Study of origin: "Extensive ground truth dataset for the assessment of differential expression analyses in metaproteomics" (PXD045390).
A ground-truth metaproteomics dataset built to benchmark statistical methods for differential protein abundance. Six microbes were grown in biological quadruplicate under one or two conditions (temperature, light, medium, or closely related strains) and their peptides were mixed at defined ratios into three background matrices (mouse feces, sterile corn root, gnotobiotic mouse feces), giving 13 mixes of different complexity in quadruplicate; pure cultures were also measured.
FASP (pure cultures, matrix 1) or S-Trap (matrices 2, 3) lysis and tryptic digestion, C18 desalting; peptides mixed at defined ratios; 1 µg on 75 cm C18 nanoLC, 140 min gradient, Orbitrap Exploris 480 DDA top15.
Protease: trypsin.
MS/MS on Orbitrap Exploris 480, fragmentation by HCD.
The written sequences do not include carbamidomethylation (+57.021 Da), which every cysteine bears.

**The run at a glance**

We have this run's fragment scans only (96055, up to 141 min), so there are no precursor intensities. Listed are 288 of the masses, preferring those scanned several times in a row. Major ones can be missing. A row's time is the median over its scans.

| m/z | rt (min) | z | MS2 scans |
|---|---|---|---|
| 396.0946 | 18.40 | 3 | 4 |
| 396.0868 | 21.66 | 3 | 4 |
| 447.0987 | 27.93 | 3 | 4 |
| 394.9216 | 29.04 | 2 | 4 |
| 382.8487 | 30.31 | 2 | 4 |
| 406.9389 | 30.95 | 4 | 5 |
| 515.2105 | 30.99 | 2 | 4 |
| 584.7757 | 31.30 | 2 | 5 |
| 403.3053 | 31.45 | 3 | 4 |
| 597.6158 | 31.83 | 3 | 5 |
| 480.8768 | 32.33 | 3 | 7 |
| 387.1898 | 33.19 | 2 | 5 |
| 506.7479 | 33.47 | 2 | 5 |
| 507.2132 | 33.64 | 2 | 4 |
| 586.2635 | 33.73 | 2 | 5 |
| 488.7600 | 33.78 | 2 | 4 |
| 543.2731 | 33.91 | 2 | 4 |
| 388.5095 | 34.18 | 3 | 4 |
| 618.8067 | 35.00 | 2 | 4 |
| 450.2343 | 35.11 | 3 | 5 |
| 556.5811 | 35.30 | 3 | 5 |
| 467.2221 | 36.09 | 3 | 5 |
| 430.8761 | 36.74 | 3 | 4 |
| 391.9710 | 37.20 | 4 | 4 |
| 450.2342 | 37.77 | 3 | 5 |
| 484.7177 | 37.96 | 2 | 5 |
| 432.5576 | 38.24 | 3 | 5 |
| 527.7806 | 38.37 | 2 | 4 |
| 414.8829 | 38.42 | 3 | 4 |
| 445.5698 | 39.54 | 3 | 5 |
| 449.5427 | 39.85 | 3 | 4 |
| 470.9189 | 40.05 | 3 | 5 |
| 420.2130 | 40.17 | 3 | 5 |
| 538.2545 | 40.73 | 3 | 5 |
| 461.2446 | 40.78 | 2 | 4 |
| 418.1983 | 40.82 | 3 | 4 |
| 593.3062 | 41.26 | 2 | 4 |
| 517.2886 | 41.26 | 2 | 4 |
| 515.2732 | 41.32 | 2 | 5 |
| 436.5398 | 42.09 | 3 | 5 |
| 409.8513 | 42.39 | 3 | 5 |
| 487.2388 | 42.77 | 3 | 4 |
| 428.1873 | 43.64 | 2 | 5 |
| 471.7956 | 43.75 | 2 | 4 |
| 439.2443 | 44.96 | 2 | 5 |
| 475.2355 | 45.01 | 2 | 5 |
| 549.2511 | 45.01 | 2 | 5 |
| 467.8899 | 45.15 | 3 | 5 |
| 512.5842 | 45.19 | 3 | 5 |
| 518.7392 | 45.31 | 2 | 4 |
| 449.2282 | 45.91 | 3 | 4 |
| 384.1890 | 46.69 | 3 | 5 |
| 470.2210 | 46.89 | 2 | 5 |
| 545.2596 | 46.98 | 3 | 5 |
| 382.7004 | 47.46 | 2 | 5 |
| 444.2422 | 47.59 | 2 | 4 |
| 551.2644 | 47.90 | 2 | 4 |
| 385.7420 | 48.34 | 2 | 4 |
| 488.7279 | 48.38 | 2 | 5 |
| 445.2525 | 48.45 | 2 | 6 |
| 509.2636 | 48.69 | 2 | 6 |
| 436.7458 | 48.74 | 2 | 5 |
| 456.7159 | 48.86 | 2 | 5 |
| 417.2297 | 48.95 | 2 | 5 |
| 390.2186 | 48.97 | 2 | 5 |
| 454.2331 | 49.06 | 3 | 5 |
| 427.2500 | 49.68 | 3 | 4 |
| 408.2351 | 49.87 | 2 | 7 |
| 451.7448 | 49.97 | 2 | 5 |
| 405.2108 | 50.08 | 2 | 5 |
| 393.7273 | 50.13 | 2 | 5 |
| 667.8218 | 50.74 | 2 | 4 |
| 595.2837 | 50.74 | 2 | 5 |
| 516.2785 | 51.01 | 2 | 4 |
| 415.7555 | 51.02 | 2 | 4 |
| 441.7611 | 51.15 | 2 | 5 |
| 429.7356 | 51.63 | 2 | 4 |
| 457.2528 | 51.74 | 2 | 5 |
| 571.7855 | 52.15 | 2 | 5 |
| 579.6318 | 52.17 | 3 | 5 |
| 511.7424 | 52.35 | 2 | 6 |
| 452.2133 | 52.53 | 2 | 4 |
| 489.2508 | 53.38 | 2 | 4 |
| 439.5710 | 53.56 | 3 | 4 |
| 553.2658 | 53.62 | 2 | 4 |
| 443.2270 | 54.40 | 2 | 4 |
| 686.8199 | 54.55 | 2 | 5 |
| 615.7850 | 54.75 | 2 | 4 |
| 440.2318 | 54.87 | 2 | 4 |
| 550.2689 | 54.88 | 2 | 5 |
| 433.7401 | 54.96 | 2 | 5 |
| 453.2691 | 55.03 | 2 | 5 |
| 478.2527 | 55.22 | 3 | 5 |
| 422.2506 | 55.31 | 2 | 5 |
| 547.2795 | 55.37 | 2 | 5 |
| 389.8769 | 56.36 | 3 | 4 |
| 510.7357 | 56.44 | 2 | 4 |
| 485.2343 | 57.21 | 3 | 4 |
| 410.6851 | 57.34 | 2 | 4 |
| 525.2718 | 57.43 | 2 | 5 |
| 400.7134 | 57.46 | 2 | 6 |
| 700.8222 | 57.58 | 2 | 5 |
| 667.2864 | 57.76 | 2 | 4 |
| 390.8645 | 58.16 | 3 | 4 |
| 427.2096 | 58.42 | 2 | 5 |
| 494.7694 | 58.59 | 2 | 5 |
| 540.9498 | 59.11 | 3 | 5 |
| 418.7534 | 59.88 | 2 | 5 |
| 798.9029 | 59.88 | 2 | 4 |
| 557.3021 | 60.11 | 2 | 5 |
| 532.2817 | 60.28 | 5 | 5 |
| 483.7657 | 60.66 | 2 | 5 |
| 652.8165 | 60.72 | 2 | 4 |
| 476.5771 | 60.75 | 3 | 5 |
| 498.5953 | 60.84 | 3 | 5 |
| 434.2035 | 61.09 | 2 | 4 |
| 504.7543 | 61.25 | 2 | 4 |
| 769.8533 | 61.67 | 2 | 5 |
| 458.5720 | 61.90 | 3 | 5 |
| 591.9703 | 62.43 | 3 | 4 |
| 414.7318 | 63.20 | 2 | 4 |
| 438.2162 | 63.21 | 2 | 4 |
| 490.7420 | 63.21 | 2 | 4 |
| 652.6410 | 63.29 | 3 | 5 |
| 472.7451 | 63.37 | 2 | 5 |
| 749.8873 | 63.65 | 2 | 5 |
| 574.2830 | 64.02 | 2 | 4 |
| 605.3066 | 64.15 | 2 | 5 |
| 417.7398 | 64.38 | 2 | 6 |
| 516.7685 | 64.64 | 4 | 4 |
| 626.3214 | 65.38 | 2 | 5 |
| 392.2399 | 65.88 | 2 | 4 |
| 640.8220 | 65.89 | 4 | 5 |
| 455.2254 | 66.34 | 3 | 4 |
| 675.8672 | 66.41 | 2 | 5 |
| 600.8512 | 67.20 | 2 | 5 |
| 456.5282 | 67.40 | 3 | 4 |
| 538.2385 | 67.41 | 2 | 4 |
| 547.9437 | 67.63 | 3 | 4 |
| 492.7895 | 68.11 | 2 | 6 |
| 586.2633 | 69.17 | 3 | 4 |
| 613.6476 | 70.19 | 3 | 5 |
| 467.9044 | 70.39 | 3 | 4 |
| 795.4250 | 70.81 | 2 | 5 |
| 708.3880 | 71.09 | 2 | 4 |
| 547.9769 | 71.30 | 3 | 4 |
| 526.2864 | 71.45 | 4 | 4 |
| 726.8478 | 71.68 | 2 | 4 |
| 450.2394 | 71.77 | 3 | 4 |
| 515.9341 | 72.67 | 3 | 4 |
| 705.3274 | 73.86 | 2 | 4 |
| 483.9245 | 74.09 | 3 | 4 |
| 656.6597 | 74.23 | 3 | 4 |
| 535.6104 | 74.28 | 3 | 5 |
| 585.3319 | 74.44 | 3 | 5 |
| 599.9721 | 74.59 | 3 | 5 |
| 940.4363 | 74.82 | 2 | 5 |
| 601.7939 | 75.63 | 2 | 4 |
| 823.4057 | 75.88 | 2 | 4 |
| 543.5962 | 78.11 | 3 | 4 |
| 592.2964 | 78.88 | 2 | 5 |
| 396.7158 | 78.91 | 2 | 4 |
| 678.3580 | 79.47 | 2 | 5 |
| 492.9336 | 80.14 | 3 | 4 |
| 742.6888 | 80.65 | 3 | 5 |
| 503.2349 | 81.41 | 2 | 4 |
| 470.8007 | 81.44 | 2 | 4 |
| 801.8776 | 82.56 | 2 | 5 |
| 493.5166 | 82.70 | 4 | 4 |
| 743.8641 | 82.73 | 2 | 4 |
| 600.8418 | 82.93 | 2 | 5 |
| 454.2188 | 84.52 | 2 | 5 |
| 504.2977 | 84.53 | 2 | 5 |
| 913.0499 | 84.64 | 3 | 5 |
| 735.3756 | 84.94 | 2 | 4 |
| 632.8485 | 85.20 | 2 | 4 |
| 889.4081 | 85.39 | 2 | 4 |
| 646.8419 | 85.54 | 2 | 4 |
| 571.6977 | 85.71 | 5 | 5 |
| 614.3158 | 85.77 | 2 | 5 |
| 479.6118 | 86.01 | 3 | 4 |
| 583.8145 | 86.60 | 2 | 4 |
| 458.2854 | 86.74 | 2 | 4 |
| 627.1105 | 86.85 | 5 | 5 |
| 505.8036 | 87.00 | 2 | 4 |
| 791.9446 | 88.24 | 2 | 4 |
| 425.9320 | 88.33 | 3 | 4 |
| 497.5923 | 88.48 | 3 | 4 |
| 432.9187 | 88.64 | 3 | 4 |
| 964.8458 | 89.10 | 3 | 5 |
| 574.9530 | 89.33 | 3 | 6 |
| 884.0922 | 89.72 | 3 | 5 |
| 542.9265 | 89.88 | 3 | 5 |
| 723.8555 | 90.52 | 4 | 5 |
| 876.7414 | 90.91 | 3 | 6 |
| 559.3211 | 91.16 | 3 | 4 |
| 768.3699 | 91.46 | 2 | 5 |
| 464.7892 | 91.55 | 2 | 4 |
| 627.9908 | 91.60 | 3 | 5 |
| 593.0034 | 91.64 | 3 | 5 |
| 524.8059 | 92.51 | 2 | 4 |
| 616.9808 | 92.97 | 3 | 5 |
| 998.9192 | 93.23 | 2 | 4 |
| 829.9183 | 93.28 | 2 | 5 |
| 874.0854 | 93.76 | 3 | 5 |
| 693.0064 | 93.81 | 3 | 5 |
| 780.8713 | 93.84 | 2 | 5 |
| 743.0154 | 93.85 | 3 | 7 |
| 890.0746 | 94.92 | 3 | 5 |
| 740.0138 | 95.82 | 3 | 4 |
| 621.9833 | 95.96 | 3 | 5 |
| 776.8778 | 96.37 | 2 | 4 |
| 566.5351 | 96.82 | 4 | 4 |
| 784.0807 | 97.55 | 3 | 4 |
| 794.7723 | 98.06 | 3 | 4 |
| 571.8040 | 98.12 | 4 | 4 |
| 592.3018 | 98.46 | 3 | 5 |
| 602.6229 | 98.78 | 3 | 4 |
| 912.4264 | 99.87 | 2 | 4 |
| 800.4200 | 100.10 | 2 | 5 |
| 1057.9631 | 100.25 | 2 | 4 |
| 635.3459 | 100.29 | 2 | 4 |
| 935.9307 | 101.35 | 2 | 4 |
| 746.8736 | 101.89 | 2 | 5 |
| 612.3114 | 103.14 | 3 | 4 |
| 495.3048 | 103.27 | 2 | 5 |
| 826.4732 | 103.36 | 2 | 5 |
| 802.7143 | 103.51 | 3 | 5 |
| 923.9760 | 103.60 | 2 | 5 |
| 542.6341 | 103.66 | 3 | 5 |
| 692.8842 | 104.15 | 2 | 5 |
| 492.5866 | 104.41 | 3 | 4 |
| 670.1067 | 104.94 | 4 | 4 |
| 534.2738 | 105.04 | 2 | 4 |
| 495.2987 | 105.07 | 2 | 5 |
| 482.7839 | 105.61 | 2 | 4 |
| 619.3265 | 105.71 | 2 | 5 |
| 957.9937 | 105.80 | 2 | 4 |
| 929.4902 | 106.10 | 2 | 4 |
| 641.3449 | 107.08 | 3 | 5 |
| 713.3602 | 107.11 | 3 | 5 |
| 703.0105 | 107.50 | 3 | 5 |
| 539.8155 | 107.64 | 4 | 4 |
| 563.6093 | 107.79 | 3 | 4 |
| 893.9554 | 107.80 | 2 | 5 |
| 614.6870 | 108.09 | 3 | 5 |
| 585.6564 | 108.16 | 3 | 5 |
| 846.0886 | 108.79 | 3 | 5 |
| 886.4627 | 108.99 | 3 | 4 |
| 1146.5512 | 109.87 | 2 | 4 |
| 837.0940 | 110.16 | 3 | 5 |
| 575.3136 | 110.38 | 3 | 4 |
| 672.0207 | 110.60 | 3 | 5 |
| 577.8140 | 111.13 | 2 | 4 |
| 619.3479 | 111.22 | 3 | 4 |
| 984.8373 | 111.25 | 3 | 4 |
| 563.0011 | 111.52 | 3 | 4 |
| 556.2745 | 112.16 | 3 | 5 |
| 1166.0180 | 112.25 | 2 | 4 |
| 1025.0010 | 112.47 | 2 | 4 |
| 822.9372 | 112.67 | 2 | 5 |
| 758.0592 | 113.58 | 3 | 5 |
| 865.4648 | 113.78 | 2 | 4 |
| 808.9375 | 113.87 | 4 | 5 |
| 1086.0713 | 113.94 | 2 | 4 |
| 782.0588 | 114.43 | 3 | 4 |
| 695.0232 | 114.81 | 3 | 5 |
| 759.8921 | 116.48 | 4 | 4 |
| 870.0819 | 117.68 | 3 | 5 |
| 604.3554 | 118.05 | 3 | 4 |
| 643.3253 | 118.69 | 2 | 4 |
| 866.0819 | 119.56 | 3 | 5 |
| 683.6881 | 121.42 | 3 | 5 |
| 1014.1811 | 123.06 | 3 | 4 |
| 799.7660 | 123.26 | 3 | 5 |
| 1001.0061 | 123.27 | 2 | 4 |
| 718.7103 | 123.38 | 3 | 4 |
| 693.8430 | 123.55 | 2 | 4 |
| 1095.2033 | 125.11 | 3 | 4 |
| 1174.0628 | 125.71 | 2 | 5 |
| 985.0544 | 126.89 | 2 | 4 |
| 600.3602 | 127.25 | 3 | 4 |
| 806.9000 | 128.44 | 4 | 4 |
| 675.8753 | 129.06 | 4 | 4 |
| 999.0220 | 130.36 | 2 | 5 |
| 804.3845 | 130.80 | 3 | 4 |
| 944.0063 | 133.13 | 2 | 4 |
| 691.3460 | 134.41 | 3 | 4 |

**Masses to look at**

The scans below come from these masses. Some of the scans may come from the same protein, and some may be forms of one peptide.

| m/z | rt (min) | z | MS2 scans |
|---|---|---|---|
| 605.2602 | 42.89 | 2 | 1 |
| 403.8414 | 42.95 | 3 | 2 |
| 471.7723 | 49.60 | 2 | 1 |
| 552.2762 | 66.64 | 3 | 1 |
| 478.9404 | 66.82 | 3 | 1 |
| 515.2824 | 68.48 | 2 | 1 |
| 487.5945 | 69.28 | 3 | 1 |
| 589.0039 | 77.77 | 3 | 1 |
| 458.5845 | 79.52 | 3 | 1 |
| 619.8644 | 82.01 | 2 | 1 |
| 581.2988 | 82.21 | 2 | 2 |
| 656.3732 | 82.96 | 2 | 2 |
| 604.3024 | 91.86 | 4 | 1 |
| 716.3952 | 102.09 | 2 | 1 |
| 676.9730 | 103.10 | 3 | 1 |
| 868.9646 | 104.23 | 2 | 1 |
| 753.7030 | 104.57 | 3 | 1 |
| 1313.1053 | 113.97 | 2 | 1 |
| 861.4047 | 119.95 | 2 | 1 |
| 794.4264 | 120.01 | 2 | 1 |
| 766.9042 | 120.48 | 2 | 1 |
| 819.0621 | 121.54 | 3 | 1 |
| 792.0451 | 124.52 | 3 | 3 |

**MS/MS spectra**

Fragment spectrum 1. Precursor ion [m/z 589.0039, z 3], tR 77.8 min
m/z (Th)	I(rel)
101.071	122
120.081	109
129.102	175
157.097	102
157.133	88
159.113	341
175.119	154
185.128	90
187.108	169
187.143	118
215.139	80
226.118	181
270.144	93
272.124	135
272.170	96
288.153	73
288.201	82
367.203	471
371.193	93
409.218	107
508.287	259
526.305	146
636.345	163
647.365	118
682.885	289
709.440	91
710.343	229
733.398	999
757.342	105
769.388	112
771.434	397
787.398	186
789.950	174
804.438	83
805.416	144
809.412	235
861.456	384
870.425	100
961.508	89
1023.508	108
Hits:
1. SVTIALEPPRQEGVIR (prob. 0.90)
Protein: IAA acetyltransferase (RL2521, Q1MGB4, Rhizobium johnstonii)
Peak assignments:
a2+: 159.113
y12++: 682.885
y14++: 789.950
b2+: 187.108
y1+: 175.119
y9++: 526.305
imm(Q): 101.071
y11++: 647.365
b3-H2O+: 270.144
y2+: 288.201
b3+: 288.153
Further peaks fit a co-eluting peptide: EFKVEATVGAPQVAYR (3+, m/z 588.98): y3+ 409.218, y4+ 508.287, y5+ 636.345, y6+ 733.398, y7+ 804.438, y8+ 861.456

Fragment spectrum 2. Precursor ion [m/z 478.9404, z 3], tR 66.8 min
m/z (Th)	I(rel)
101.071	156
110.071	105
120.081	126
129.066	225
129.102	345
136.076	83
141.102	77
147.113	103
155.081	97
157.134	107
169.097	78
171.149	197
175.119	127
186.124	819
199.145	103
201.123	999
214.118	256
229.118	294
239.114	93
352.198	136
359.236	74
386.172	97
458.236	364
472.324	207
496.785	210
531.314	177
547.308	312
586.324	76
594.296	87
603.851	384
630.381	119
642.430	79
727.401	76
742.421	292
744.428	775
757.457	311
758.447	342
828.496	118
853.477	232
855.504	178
Hits:
1. DLLTHLGVKPGER (prob. 0.99)
Protein: DNA-binding protein (A4U53_13775, A0A179BXW6, Rhizobium leguminosarum)
Peak assignments:
a2+: 201.123
y11++: 603.851
y4+: 458.236
y10++: 547.308
b2+: 229.118
y7+: 742.421
y9++: 496.785
y8+: 855.504
int. LTH: 352.198
y1+: 175.119
imm(H): 110.071
y5+: 586.324

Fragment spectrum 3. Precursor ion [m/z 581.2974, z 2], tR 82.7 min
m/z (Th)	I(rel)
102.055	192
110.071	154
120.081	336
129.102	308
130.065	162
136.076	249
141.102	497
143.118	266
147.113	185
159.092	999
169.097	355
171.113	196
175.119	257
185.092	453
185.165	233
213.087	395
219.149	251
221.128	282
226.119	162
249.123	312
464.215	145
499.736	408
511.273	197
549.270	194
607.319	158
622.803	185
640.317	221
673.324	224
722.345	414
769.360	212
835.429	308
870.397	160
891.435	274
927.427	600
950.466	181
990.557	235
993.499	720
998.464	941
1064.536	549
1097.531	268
Hits:
1. PAGTIDDFIGR (prob. 0.99)
Protein: DNA-binding protein (A4U53_13775, A0A179BXW6, Rhizobium leguminosarum)
Peak assignments:
y9+: 993.499
y10+: 1064.536
a2+: 141.102
y6+: 722.345
b2+: 169.097
imm(F): 120.081
y7+: 835.429
y1+: 175.119
b3+: 226.119
y5+: 607.319

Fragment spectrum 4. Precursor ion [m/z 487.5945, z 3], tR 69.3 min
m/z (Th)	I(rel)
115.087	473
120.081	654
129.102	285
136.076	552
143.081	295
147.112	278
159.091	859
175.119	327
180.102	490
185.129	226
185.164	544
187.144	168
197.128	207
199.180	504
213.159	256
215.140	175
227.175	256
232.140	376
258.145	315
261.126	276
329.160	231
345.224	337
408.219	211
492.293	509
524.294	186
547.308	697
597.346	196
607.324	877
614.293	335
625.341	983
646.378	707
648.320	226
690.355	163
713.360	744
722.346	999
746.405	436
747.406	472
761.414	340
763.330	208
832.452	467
Hits:
1. AARPAGTIDDFIGR picked at isotope +1 (prob. 0.99)
Protein: DNA-binding protein (A4U53_13775, A0A179BXW6, Rhizobium leguminosarum)
Peak assignments:
y6+: 722.346
b7+: 625.341
y5+: 607.324
imm(F): 120.081
y4+: 492.293
a2+: 115.087
y2+: 232.140
y3+: 345.224
y1+: 175.119
b2+: 143.081
a7+: 597.346
b6+: 524.294

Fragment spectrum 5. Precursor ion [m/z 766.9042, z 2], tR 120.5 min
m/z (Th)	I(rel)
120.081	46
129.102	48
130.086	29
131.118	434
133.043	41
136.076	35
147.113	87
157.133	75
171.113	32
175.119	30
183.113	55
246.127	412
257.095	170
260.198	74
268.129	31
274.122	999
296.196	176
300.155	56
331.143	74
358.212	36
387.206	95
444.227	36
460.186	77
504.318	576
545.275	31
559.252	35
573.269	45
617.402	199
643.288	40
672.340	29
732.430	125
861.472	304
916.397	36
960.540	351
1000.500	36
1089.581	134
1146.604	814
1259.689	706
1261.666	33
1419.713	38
Hits:
1. LCLGEVEDLPFLK (prob. 0.99)
Protein: NAD-dependent formate dehydrogenase beta subunit (fdsB, Q1MB06, Rhizobium johnstonii)
Peak assignments:
b2+: 274.122
y10+: 1146.604
y11+: 1259.689
y4+: 504.318
a2+: 246.127
y8+: 960.540
y7+: 861.472
y5+: 617.402
y9+: 1089.581
y6+: 732.430
b3+: 387.206
y1+: 147.113
int. CLGE: 460.186
int. CLG: 331.143
y2+: 260.198
int. LGE: 300.155
y1-H2O+: 129.102
imm(F): 120.081
b5+: 573.269
imm(C(cam)): 133.043
y12+: 1419.713
int. LPF: 358.212
b4+: 444.227
int. LG: 171.113
a5+: 545.275
y1-NH3+: 130.086
b6+: 672.340

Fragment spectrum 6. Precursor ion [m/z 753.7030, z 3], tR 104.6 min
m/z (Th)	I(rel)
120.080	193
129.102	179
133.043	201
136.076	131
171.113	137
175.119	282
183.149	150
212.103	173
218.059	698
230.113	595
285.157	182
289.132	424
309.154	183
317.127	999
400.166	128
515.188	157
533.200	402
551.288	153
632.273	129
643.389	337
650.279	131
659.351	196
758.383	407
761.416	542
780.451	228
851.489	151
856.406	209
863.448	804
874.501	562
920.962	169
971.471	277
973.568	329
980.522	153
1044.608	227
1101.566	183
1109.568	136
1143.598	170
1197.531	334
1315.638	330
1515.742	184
Hits:
1. CGVTDPLSLGDYEAHGGLAGLR picked at isotope +1 (prob. 0.99)
Protein: NAD-dependent formate dehydrogenase beta subunit (fdsB, Q1MB06, Rhizobium johnstonii)
Peak assignments:
b3+: 317.127
y17++: 863.448
b2+: 218.059
a3+: 289.132
y15++: 758.383
b5+: 533.200
y7+: 643.389
y13+: 1315.638
y1+: 175.119
y19++: 971.471
y8+: 780.451
a1+: 133.043
y15+: 1515.742
y11+: 1143.598
y18++: 920.962
b5-H2O+: 515.188
y10+: 980.522
y9+: 851.489
int. LG: 171.113
imm(Y): 136.076
b4-H2O+: 400.166

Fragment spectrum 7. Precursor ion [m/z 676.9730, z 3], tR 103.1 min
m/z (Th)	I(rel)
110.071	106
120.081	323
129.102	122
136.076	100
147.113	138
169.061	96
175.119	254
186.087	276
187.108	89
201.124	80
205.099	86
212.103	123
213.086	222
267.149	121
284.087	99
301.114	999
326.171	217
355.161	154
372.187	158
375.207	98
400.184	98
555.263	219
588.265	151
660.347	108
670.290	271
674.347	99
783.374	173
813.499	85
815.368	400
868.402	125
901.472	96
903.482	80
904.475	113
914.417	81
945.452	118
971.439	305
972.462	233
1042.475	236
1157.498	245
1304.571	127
Hits:
1. ANDVPDLFDAGMIDGGEHR (prob. 0.99)
Protein: NAD-dependent formate dehydrogenase beta subunit (fdsB, Q1MB06, Rhizobium johnstonii)
Peak assignments:
b3+: 301.114
y15++: 815.368
imm(F): 120.081
y9+: 971.439
b2+: 186.087
y6+: 670.290
y1+: 175.119
y11+: 1157.498
y10+: 1042.475
int. PD: 213.086
y5+: 555.263
int. PDL: 326.171
y7+: 783.374
a4+: 372.187
int. PDLFD: 588.265
y12+: 1304.571
imm(H): 110.071
b3-NH3+: 284.087
b4+: 400.184
b2-NH3+: 169.061
y8+: 914.417

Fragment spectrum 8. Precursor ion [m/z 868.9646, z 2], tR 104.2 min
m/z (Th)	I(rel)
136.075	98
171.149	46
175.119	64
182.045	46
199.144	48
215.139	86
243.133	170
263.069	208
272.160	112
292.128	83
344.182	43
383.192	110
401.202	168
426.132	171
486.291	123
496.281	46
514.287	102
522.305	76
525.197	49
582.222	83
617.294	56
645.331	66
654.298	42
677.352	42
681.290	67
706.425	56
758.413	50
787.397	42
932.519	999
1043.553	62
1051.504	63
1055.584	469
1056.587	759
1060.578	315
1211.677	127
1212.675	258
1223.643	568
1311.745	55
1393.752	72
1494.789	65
Hits:
1. LETGIYQPEAIALYR (prob. 0.99)
Protein: IAA acetyltransferase (RL2521, Q1MGB4, Rhizobium johnstonii)
Peak assignments:
y8+: 932.519
y10+: 1223.643
y9+: 1060.578
b2+: 243.133
b4+: 401.202
a5+: 486.291
int. TGI: 272.160
b4-H2O+: 383.192
b5+: 514.287
imm(Y): 136.075
a2+: 215.139
int. YQ: 292.128
y4+: 522.305
y12+: 1393.752
y13+: 1494.789
y1+: 175.119
y9-NH3+: 1043.553
y6+: 706.425
b5-H2O+: 496.281
b3+: 344.182
b6+: 677.352
b7-H2O+: 787.397
Further peaks fit a co-eluting peptide: DM(ox)YVGVPTVIGAGGVER (2+, m/z 868.44): b2+ 263.069, b3+ 426.132, b5+ 582.222, y7+ 645.331, b6+ 681.290, y8+ 758.413, y11+ 1055.584, y13+ 1211.677

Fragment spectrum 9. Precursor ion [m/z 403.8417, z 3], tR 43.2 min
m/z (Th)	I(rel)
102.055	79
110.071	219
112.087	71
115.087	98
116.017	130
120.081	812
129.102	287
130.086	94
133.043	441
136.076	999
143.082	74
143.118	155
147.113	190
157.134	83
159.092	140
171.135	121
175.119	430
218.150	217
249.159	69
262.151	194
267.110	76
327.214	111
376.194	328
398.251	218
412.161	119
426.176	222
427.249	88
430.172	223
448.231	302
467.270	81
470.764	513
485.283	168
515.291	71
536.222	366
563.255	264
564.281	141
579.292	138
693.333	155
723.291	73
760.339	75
Hits:
1. EHYPFCSNR (prob. 0.99)
Protein: DNA gyrase inhibitor YacG (yacG, Q1MLP1, Rhizobium johnstonii)
Peak assignments:
imm(Y): 136.076
imm(F): 120.081
imm(C(cam)): 133.043
y1+: 175.119
y4+: 536.222
y3+: 376.194
b3+: 430.172
imm(H): 110.071
b3-H2O+: 412.161
a1+: 102.055
b2+: 267.110
imm(R-NH3): 112.087

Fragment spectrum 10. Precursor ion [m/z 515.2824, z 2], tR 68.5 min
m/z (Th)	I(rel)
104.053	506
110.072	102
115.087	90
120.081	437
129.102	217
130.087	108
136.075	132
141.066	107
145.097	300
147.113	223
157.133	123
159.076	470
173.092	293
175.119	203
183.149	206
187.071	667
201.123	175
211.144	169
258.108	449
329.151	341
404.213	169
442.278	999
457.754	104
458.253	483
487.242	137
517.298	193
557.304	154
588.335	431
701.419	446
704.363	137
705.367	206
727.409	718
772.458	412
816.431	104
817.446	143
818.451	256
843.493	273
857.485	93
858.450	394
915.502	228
Hits:
1. DAAALALGAEK (prob. 0.99)
Protein: NAD-dependent formate dehydrogenase beta subunit (fdsB, Q1MB06, Rhizobium johnstonii)
Peak assignments:
b2+: 187.071
a2+: 159.076
b3+: 258.108
y7+: 701.419
y6+: 588.335
y8+: 772.458
y9+: 843.493
y1+: 147.113
y1-H2O+: 129.102
y5+: 517.298
y4+: 404.213
y1-NH3+: 130.087

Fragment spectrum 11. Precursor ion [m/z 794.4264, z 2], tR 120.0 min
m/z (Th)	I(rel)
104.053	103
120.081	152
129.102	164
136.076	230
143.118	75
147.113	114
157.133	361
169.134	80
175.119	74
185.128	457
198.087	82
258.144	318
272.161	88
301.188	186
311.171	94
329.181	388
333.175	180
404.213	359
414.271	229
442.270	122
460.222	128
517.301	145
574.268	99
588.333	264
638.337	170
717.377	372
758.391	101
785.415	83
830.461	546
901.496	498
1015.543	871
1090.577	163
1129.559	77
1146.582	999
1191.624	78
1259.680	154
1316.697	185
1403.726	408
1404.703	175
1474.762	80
Hits:
1. IASGLMNALEAIAGEK (prob. 0.99)
Protein: IAA acetyltransferase (RL2521, Q1MGB4, Rhizobium johnstonii)
Peak assignments:
y11+: 1146.582
y10+: 1015.543
y8+: 830.461
y9+: 901.496
b2+: 185.128
y14+: 1403.726
b4+: 329.181
y7+: 717.377
a2+: 157.133
y4+: 404.213
y2-H2O+: 258.144
y6+: 588.333
a5+: 414.271
a4+: 301.188
y13+: 1316.697
y3+: 333.175
y1-H2O+: 129.102
y12+: 1259.680
y5+: 517.301
b5+: 442.270
y1+: 147.113
imm(M): 104.053
b8+: 758.391
b4-H2O+: 311.171
b3+: 272.161
precursor-H2O++: 785.415
y15+: 1474.762
y11-NH3+: 1129.559

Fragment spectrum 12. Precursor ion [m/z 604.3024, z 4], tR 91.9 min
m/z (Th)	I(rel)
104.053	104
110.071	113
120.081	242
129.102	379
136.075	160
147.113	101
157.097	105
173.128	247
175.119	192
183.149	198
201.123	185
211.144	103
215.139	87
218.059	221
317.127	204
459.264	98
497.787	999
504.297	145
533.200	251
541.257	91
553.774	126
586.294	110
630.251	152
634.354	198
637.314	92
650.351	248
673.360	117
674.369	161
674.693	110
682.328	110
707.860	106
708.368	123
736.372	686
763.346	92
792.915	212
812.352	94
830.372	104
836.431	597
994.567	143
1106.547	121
Hits:
1. CGVTDPLSLGDYEAHGGLAGLRR (prob. 0.99)
Protein: NAD-dependent formate dehydrogenase beta subunit (fdsB, Q1MB06, Rhizobium johnstonii)
Peak assignments:
y14++: 736.372
y16++: 836.431
int. GV-CO: 129.102
b5+: 533.200
y12++: 650.351
int. VT-CO: 173.128
b2+: 218.059
y15++: 792.915
b3+: 317.127
int. PL-CO: 183.149
y1+: 175.119
int. VT: 201.123
imm(Y): 136.075
b6+: 630.251
y10++: 504.297
y13++ isotope: 708.368
imm(H): 110.071
y13++: 707.860
int. GV: 157.097
b8+: 830.372
int. PL: 211.144
b8-H2O+: 812.352

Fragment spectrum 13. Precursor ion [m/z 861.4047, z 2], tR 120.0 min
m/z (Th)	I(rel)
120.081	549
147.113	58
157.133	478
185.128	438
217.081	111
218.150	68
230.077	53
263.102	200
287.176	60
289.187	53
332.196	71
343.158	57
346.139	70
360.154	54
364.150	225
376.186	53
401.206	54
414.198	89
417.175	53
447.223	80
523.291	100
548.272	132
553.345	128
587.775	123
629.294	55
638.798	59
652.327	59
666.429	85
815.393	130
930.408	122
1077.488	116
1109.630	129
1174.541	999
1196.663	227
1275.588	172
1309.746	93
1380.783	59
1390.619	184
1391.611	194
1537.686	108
Hits:
1. ALFDTPFDYESFAAK (prob. 0.99)
Protein: NAD-dependent formate dehydrogenase beta subunit (fdsB, Q1MB06, Rhizobium johnstonii)
Peak assignments:
y10+: 1174.541
imm(F): 120.081
a2+: 157.133
b2+: 185.128
int. FDT: 364.150
int. FD: 263.102
y12+ isotope: 1391.611
y12+: 1390.619
y11+: 1275.588
b5+: 548.272
y7+: 815.393
y10++: 587.775
y9+: 1077.488
int. DT: 217.081
y13+: 1537.686
y5+: 523.291
b4+: 447.223
b3+: 332.196
int. FDT-H2O: 346.139
y2+: 218.150
y6+: 652.327
y1+: 147.113
y11-H2O++: 629.294
int. PFD: 360.154
int. LFD: 376.186
y3+: 289.187
Further peaks fit a co-eluting peptide: DGGLALSGSDAILPLPAR (2+, m/z 861.97): b3+ 230.077, b4+ 343.158, b5+ 414.198, y5+ 553.345, y6+ 666.429, y11+ 1109.630, y12+ 1196.663, y13+ 1309.746, y14+ 1380.783

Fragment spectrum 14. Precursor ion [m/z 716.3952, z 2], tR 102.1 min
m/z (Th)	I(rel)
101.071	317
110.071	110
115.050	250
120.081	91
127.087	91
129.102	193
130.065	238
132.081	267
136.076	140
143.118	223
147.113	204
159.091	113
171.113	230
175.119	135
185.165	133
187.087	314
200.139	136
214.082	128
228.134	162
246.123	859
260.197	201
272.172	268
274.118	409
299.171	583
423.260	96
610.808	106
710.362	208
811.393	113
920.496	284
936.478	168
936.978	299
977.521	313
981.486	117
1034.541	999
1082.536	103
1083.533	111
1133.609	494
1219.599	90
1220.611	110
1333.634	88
Hits:
1. AVQVGGPLGAYFPR (prob. 0.90)
Protein: NAD-dependent formate dehydrogenase beta subunit (fdsB, Q1MB06, Rhizobium johnstonii)
Peak assignments:
y10+: 1034.541
b3+: 299.171
y11+: 1133.609
imm(Q): 101.071
y9+: 977.521
y8+: 920.496
y2+: 272.172
int. GG: 115.050
b2+: 171.113
a2+: 143.118
y6+: 710.362
int. VQ: 228.134
imm(Y): 136.076
int. VQ-CO: 200.139
y1+: 175.119
imm(F): 120.081
Further peaks fit a co-eluting peptide: SWGPSLALNHTGLSADDYLK (3+, m/z 715.69): y1+ 147.113, y2+ 260.197, b2+ 274.118, y3+ 423.260, y9+ 981.486, y10+ 1082.536, y11+ 1219.599, y12+ 1333.634

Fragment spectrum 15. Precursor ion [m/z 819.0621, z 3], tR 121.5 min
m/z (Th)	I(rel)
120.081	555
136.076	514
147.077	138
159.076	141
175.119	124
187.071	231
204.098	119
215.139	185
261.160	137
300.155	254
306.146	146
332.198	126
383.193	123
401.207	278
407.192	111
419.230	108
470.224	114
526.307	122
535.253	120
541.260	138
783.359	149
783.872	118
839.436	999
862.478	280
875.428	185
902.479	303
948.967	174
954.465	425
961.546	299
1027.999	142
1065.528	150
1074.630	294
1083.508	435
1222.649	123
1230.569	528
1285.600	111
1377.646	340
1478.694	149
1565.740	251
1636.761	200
Hits:
1. ADLTSAFLASTFFEDPSEHLTR (prob. 0.99)
Protein: YjiS-like domain-containing protein (RL0852, Q1ML06, Rhizobium johnstonii)
Peak assignments:
y7+: 839.436
imm(F): 120.081
y10+: 1230.569
y9+: 1083.508
y8+: 954.465
y11+: 1377.646
b4+: 401.207
b3+: 300.155
y13+: 1565.740
b2+: 187.071
y14+: 1636.761
int. LT: 215.139
y15++: 875.428
y16++: 948.967
y12+: 1478.694
y13++: 783.359
int. SAF: 306.146
y18++: 1027.999
a2+: 159.076
b6-H2O+: 541.260
int. FL: 261.160
int. AFL: 332.198
y1+: 175.119
b4-H2O+: 383.193
y4+: 526.307
b5-H2O+: 470.224
int. TSAF: 407.192
int. SAFL: 419.230

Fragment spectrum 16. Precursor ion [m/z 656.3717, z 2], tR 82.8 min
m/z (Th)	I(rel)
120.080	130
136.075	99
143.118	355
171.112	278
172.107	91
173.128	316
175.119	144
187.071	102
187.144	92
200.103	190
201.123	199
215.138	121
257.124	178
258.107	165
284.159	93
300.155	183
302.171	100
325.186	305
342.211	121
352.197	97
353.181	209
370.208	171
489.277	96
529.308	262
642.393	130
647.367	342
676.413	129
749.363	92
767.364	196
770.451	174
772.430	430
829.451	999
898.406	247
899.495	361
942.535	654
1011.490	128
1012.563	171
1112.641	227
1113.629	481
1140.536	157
Hits:
1. QAGILGPSVLGSGR (prob. 0.99)
Protein: NAD-dependent formate dehydrogenase beta subunit (fdsB, Q1MB06, Rhizobium johnstonii)
Peak assignments:
y9+: 829.451
y10+: 942.535
y8+: 772.430
int. GI-CO: 143.118
precursor-H2O++: 647.367
int. GI: 171.112
y12+: 1112.641
b4-NH3+: 353.181
b2+: 200.103
b3+: 257.124
b4+: 370.208
y1+: 175.119
a4+: 342.211
b4-H2O+: 352.197
y5+: 489.277
int. PSV: 284.159
a2+: 172.107

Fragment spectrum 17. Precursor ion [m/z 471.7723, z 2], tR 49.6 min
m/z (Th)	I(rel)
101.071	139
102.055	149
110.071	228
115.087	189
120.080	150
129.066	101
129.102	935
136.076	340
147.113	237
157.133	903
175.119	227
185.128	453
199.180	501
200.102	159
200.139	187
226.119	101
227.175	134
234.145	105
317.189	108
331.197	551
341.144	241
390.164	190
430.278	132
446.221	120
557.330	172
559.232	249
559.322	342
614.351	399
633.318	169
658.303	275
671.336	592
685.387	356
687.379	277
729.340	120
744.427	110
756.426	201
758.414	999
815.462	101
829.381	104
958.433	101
Hits:
1. AIAQEIAAR (prob. 0.99)
Protein: NAD-dependent formate dehydrogenase beta subunit (fdsB, Q1MB06, Rhizobium johnstonii)
Peak assignments:
y7+: 758.414
a2+: 157.133
b2+: 185.128
y5+: 559.322
y6+: 687.379
y1+: 175.119
imm(E): 102.055
imm(Q): 101.071
y4+: 430.278
y3+: 317.189
Further peaks fit a co-eluting peptide: DKDAEVAAGPEIAK (3+, m/z 471.91): y1+ 147.113, y5+ 557.330, b5+ 559.232, y6+ 614.351, b6+ 658.303, y7+ 685.387, b7+ 729.340, y8+ 756.426

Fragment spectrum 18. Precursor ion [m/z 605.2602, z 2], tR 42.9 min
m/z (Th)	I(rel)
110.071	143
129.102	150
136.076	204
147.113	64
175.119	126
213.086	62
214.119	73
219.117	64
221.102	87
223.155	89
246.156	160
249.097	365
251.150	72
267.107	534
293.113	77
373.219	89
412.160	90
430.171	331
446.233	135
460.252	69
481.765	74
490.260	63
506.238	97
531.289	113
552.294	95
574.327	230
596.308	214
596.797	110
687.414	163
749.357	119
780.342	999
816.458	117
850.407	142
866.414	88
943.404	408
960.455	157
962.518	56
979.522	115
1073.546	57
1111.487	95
Same neutral mass as scan 9, at another charge and at about the same time. Shared peaks include scan 9's b2+, b3+ and y1+.
Hits:
1. EHYPFCSNR (prob. 0.90)
Protein: DNA gyrase inhibitor YacG (yacG, Q1MLP1, Rhizobium johnstonii)
Peak assignments:
y6+: 780.342
b2+: 267.107
y7+: 943.404
b2-H2O+: 249.097
b3+: 430.171
imm(Y): 136.076
imm(H): 110.071
y1+: 175.119
b3-H2O+: 412.160
Further peaks fit a co-eluting peptide: VGGM(ox)TSMASPTR (2+, m/z 605.78): b3+ 214.119, y3+ 373.219, y4+ 460.252, y5+ 531.289, y7+ 749.357, y8+ 850.407, y11+ 1111.487

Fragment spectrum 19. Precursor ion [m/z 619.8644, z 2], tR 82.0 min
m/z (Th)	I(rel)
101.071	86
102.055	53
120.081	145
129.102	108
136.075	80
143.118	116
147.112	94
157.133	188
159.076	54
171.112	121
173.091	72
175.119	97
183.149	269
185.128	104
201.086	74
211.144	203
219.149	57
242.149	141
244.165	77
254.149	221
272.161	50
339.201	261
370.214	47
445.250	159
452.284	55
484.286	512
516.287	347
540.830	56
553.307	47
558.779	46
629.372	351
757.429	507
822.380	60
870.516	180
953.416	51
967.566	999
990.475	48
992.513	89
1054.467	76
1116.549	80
Hits:
1. GTIPLQIAGNVR (prob. 0.99)
Protein: NAD-dependent formate dehydrogenase beta subunit (fdsB, Q1MB06, Rhizobium johnstonii)
Peak assignments:
y9+: 967.566
y9++: 484.286
y7+: 757.429
y6+: 629.372
y5+: 516.287
int. IP-CO: 183.149
int. PLQ: 339.201
b3-H2O+: 254.149
int. IP: 211.144
int. IA-CO: 157.133
y8+: 870.516
y4+: 445.250
int. LQ: 242.149
int. IA: 185.128
y1+: 175.119
imm(Q): 101.071
a3+: 244.165
y10++: 540.830
int. IPLQ: 452.284
b2+: 159.076
b3+: 272.161

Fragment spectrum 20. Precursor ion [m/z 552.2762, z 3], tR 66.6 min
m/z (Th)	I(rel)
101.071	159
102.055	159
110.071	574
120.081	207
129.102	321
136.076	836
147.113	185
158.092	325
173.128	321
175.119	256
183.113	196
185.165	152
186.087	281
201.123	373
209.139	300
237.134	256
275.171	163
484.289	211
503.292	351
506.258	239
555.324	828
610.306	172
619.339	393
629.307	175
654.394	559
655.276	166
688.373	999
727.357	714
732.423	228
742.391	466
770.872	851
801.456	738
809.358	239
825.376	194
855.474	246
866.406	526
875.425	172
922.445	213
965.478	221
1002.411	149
Hits:
1. LSSFLRPYEEQER picked at isotope +1 (prob. 0.65)
Protein: YjiS-like domain-containing protein (RL0852, Q1ML06, Rhizobium johnstonii), if the peptide is right
Peak assignments:
y12++: 770.872
imm(Y): 136.076
b7+: 801.456
y11++: 727.357
b2+: 201.123
y1-NH3+: 158.092
a2+: 173.128
y1+: 175.119
imm(F): 120.081
b2-H2O+: 183.113
y9++: 610.306
imm(E): 102.055
imm(Q): 101.071

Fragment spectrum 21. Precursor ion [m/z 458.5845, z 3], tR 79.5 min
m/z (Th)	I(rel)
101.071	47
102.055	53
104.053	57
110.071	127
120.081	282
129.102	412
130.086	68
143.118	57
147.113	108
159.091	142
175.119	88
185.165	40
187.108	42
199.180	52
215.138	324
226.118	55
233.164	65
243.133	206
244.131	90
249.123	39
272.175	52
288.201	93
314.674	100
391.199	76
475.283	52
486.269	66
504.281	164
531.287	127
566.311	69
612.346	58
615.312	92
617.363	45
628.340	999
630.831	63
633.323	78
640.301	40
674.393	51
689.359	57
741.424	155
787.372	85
Hits:
1. IEFDKLPGGELR (prob. 0.99)
Protein: DNA-binding protein (A4U53_13775, A0A179BXW6, Rhizobium leguminosarum)
Peak assignments:
y6+: 628.340
a2+: 215.138
imm(F): 120.081
b2+: 243.133
int. FDKL: 504.281
y7+: 741.424
y5+: 531.287
y6++: 314.674
y2+: 288.201
b5-H2O+: 615.312
int. DK: 244.131
y1+: 175.119
b5+: 633.323
int. FDK: 391.199
y10++: 566.311
y11++: 630.831
imm(E): 102.055

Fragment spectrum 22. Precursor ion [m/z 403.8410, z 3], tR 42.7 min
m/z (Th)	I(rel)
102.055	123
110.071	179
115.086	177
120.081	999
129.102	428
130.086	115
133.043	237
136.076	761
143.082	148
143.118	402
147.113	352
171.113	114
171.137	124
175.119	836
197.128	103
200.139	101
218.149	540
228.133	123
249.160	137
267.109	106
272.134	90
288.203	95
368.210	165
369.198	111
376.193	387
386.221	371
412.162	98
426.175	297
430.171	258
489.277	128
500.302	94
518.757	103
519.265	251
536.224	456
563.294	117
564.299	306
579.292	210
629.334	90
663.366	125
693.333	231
Same precursor as scan 9 and at about the same time. Shared peaks include scan 9's b2+, b3+, y1+, y3+ and y4+.
Hits:
1. EHYPFCSNR (prob. 0.99)
Protein: DNA gyrase inhibitor YacG (yacG, Q1MLP1, Rhizobium johnstonii)
Peak assignments:
imm(F): 120.081
y1+: 175.119
imm(Y): 136.076
y4+: 536.224
y3+: 376.193
b3+: 430.171
imm(C(cam)): 133.043
imm(H): 110.071
a1+: 102.055
b2+: 267.109
b3-H2O+: 412.162
y2-NH3+: 272.134

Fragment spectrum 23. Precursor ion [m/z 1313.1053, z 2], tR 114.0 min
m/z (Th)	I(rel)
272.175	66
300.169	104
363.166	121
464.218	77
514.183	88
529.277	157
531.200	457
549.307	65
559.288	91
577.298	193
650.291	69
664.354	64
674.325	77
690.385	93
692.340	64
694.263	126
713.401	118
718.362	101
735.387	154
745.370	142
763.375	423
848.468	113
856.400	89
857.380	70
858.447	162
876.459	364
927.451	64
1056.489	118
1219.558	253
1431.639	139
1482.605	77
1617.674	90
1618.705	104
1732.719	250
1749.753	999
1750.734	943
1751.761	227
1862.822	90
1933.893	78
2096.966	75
Hits:
1. WLTGAYAIPVADDETKAEYPDGEN (prob. 0.90)
Protein: DNA gyrase inhibitor YacG (yacG, Q1MLP1, Rhizobium johnstonii)
Peak assignments:
y16+: 1749.753
y5+: 531.200
b7+: 763.375
b8+: 876.459
y16-NH3+: 1732.719
b8-H2O+: 858.447
b5+: 529.277
b7-H2O+: 745.370
y6+: 694.263
int. GAYA: 363.166
a8+: 848.468
b2+: 300.169
y17+: 1862.822
y5-NH3+: 514.183
y18+: 1933.893
b6-H2O+: 674.325
y13+: 1482.605
y19+: 2096.966
a2+: 272.175
b6+: 692.340

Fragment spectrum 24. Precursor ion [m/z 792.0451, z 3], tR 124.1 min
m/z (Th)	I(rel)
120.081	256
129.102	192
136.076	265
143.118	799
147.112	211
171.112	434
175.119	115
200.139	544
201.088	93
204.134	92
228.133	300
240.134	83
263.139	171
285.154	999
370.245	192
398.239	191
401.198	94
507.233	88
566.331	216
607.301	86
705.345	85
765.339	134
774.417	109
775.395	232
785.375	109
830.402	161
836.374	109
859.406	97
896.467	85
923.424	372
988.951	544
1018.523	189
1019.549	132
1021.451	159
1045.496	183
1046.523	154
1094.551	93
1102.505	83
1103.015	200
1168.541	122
Hits: no reliable match

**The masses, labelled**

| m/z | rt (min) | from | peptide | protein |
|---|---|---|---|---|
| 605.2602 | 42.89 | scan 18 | EHYPFCSNR | yacG |
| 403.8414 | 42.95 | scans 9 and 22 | EHYPFCSNR | yacG |
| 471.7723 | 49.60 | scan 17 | AIAQEIAAR | fdsB |
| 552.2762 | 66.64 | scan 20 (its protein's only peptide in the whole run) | LSSFLRPYEEQER picked at isotope +1 (uncertain) | YjiS-like domain-containing protein (Q1ML06), if the peptide is right (rests on one peptide) |
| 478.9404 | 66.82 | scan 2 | DLLTHLGVKPGER | DNA-binding protein (A0A179BXW6) |
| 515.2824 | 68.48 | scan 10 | DAAALALGAEK | fdsB |
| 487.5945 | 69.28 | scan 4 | AARPAGTIDDFIGR picked at isotope +1 | DNA-binding protein (A0A179BXW6) |
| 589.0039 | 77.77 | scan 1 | SVTIALEPPRQEGVIR | IAA acetyltransferase (Q1MGB4) |
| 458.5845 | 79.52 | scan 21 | IEFDKLPGGELR | DNA-binding protein (A0A179BXW6) |
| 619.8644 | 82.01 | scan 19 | GTIPLQIAGNVR | fdsB |
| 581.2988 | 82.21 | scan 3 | PAGTIDDFIGR | DNA-binding protein (A0A179BXW6) |
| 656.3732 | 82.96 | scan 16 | QAGILGPSVLGSGR | fdsB |
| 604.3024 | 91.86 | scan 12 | CGVTDPLSLGDYEAHGGLAGLRR | fdsB |
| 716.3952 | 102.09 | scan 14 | AVQVGGPLGAYFPR | fdsB |
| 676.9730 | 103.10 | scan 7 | ANDVPDLFDAGMIDGGEHR | fdsB |
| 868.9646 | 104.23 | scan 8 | LETGIYQPEAIALYR | IAA acetyltransferase (Q1MGB4) |
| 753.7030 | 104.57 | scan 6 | CGVTDPLSLGDYEAHGGLAGLR picked at isotope +1 | fdsB |
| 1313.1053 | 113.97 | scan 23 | WLTGAYAIPVADDETKAEYPDGEN | yacG |
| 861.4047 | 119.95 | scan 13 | ALFDTPFDYESFAAK | fdsB |
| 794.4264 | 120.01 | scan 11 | IASGLMNALEAIAGEK | IAA acetyltransferase (Q1MGB4) |
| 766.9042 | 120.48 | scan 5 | LCLGEVEDLPFLK | fdsB |
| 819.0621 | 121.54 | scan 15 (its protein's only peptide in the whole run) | ADLTSAFLASTFFEDPSEHLTR | YjiS-like domain-containing protein (Q1ML06) (rests on one peptide) |
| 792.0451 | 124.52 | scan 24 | unassigned | - |

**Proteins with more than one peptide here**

- Scans 1, 8 and 11: 3 peptides of IAA acetyltransferase (RL2521, Q1MGB4, Rhizobium johnstonii). These scans cover residues 2-17, 89-104 and 111-125 of its 152 residues.
- Scans 2, 3, 4 and 21: 4 peptides of DNA-binding protein (A4U53_13775, A0A179BXW6, Rhizobium leguminosarum). These scans cover residues 17-41 and 44-57 of its 83 residues.
- Scans 5, 6, 7, 10, 12, 13, 14, 16, 17 and 19: 10 peptides of NAD-dependent formate dehydrogenase beta subunit (fdsB, Q1MB06, Rhizobium johnstonii). These scans cover residues 10-20, 24-32, 69-100, 110-132, 242-255, 336-347 and 379-407 of its 518 residues.
- Scans 9, 18, 22 and 23: 2 peptides of DNA gyrase inhibitor YacG (yacG, Q1MLP1, Rhizobium johnstonii). These scans cover residues 30-38 and 47-70 of its 70 residues.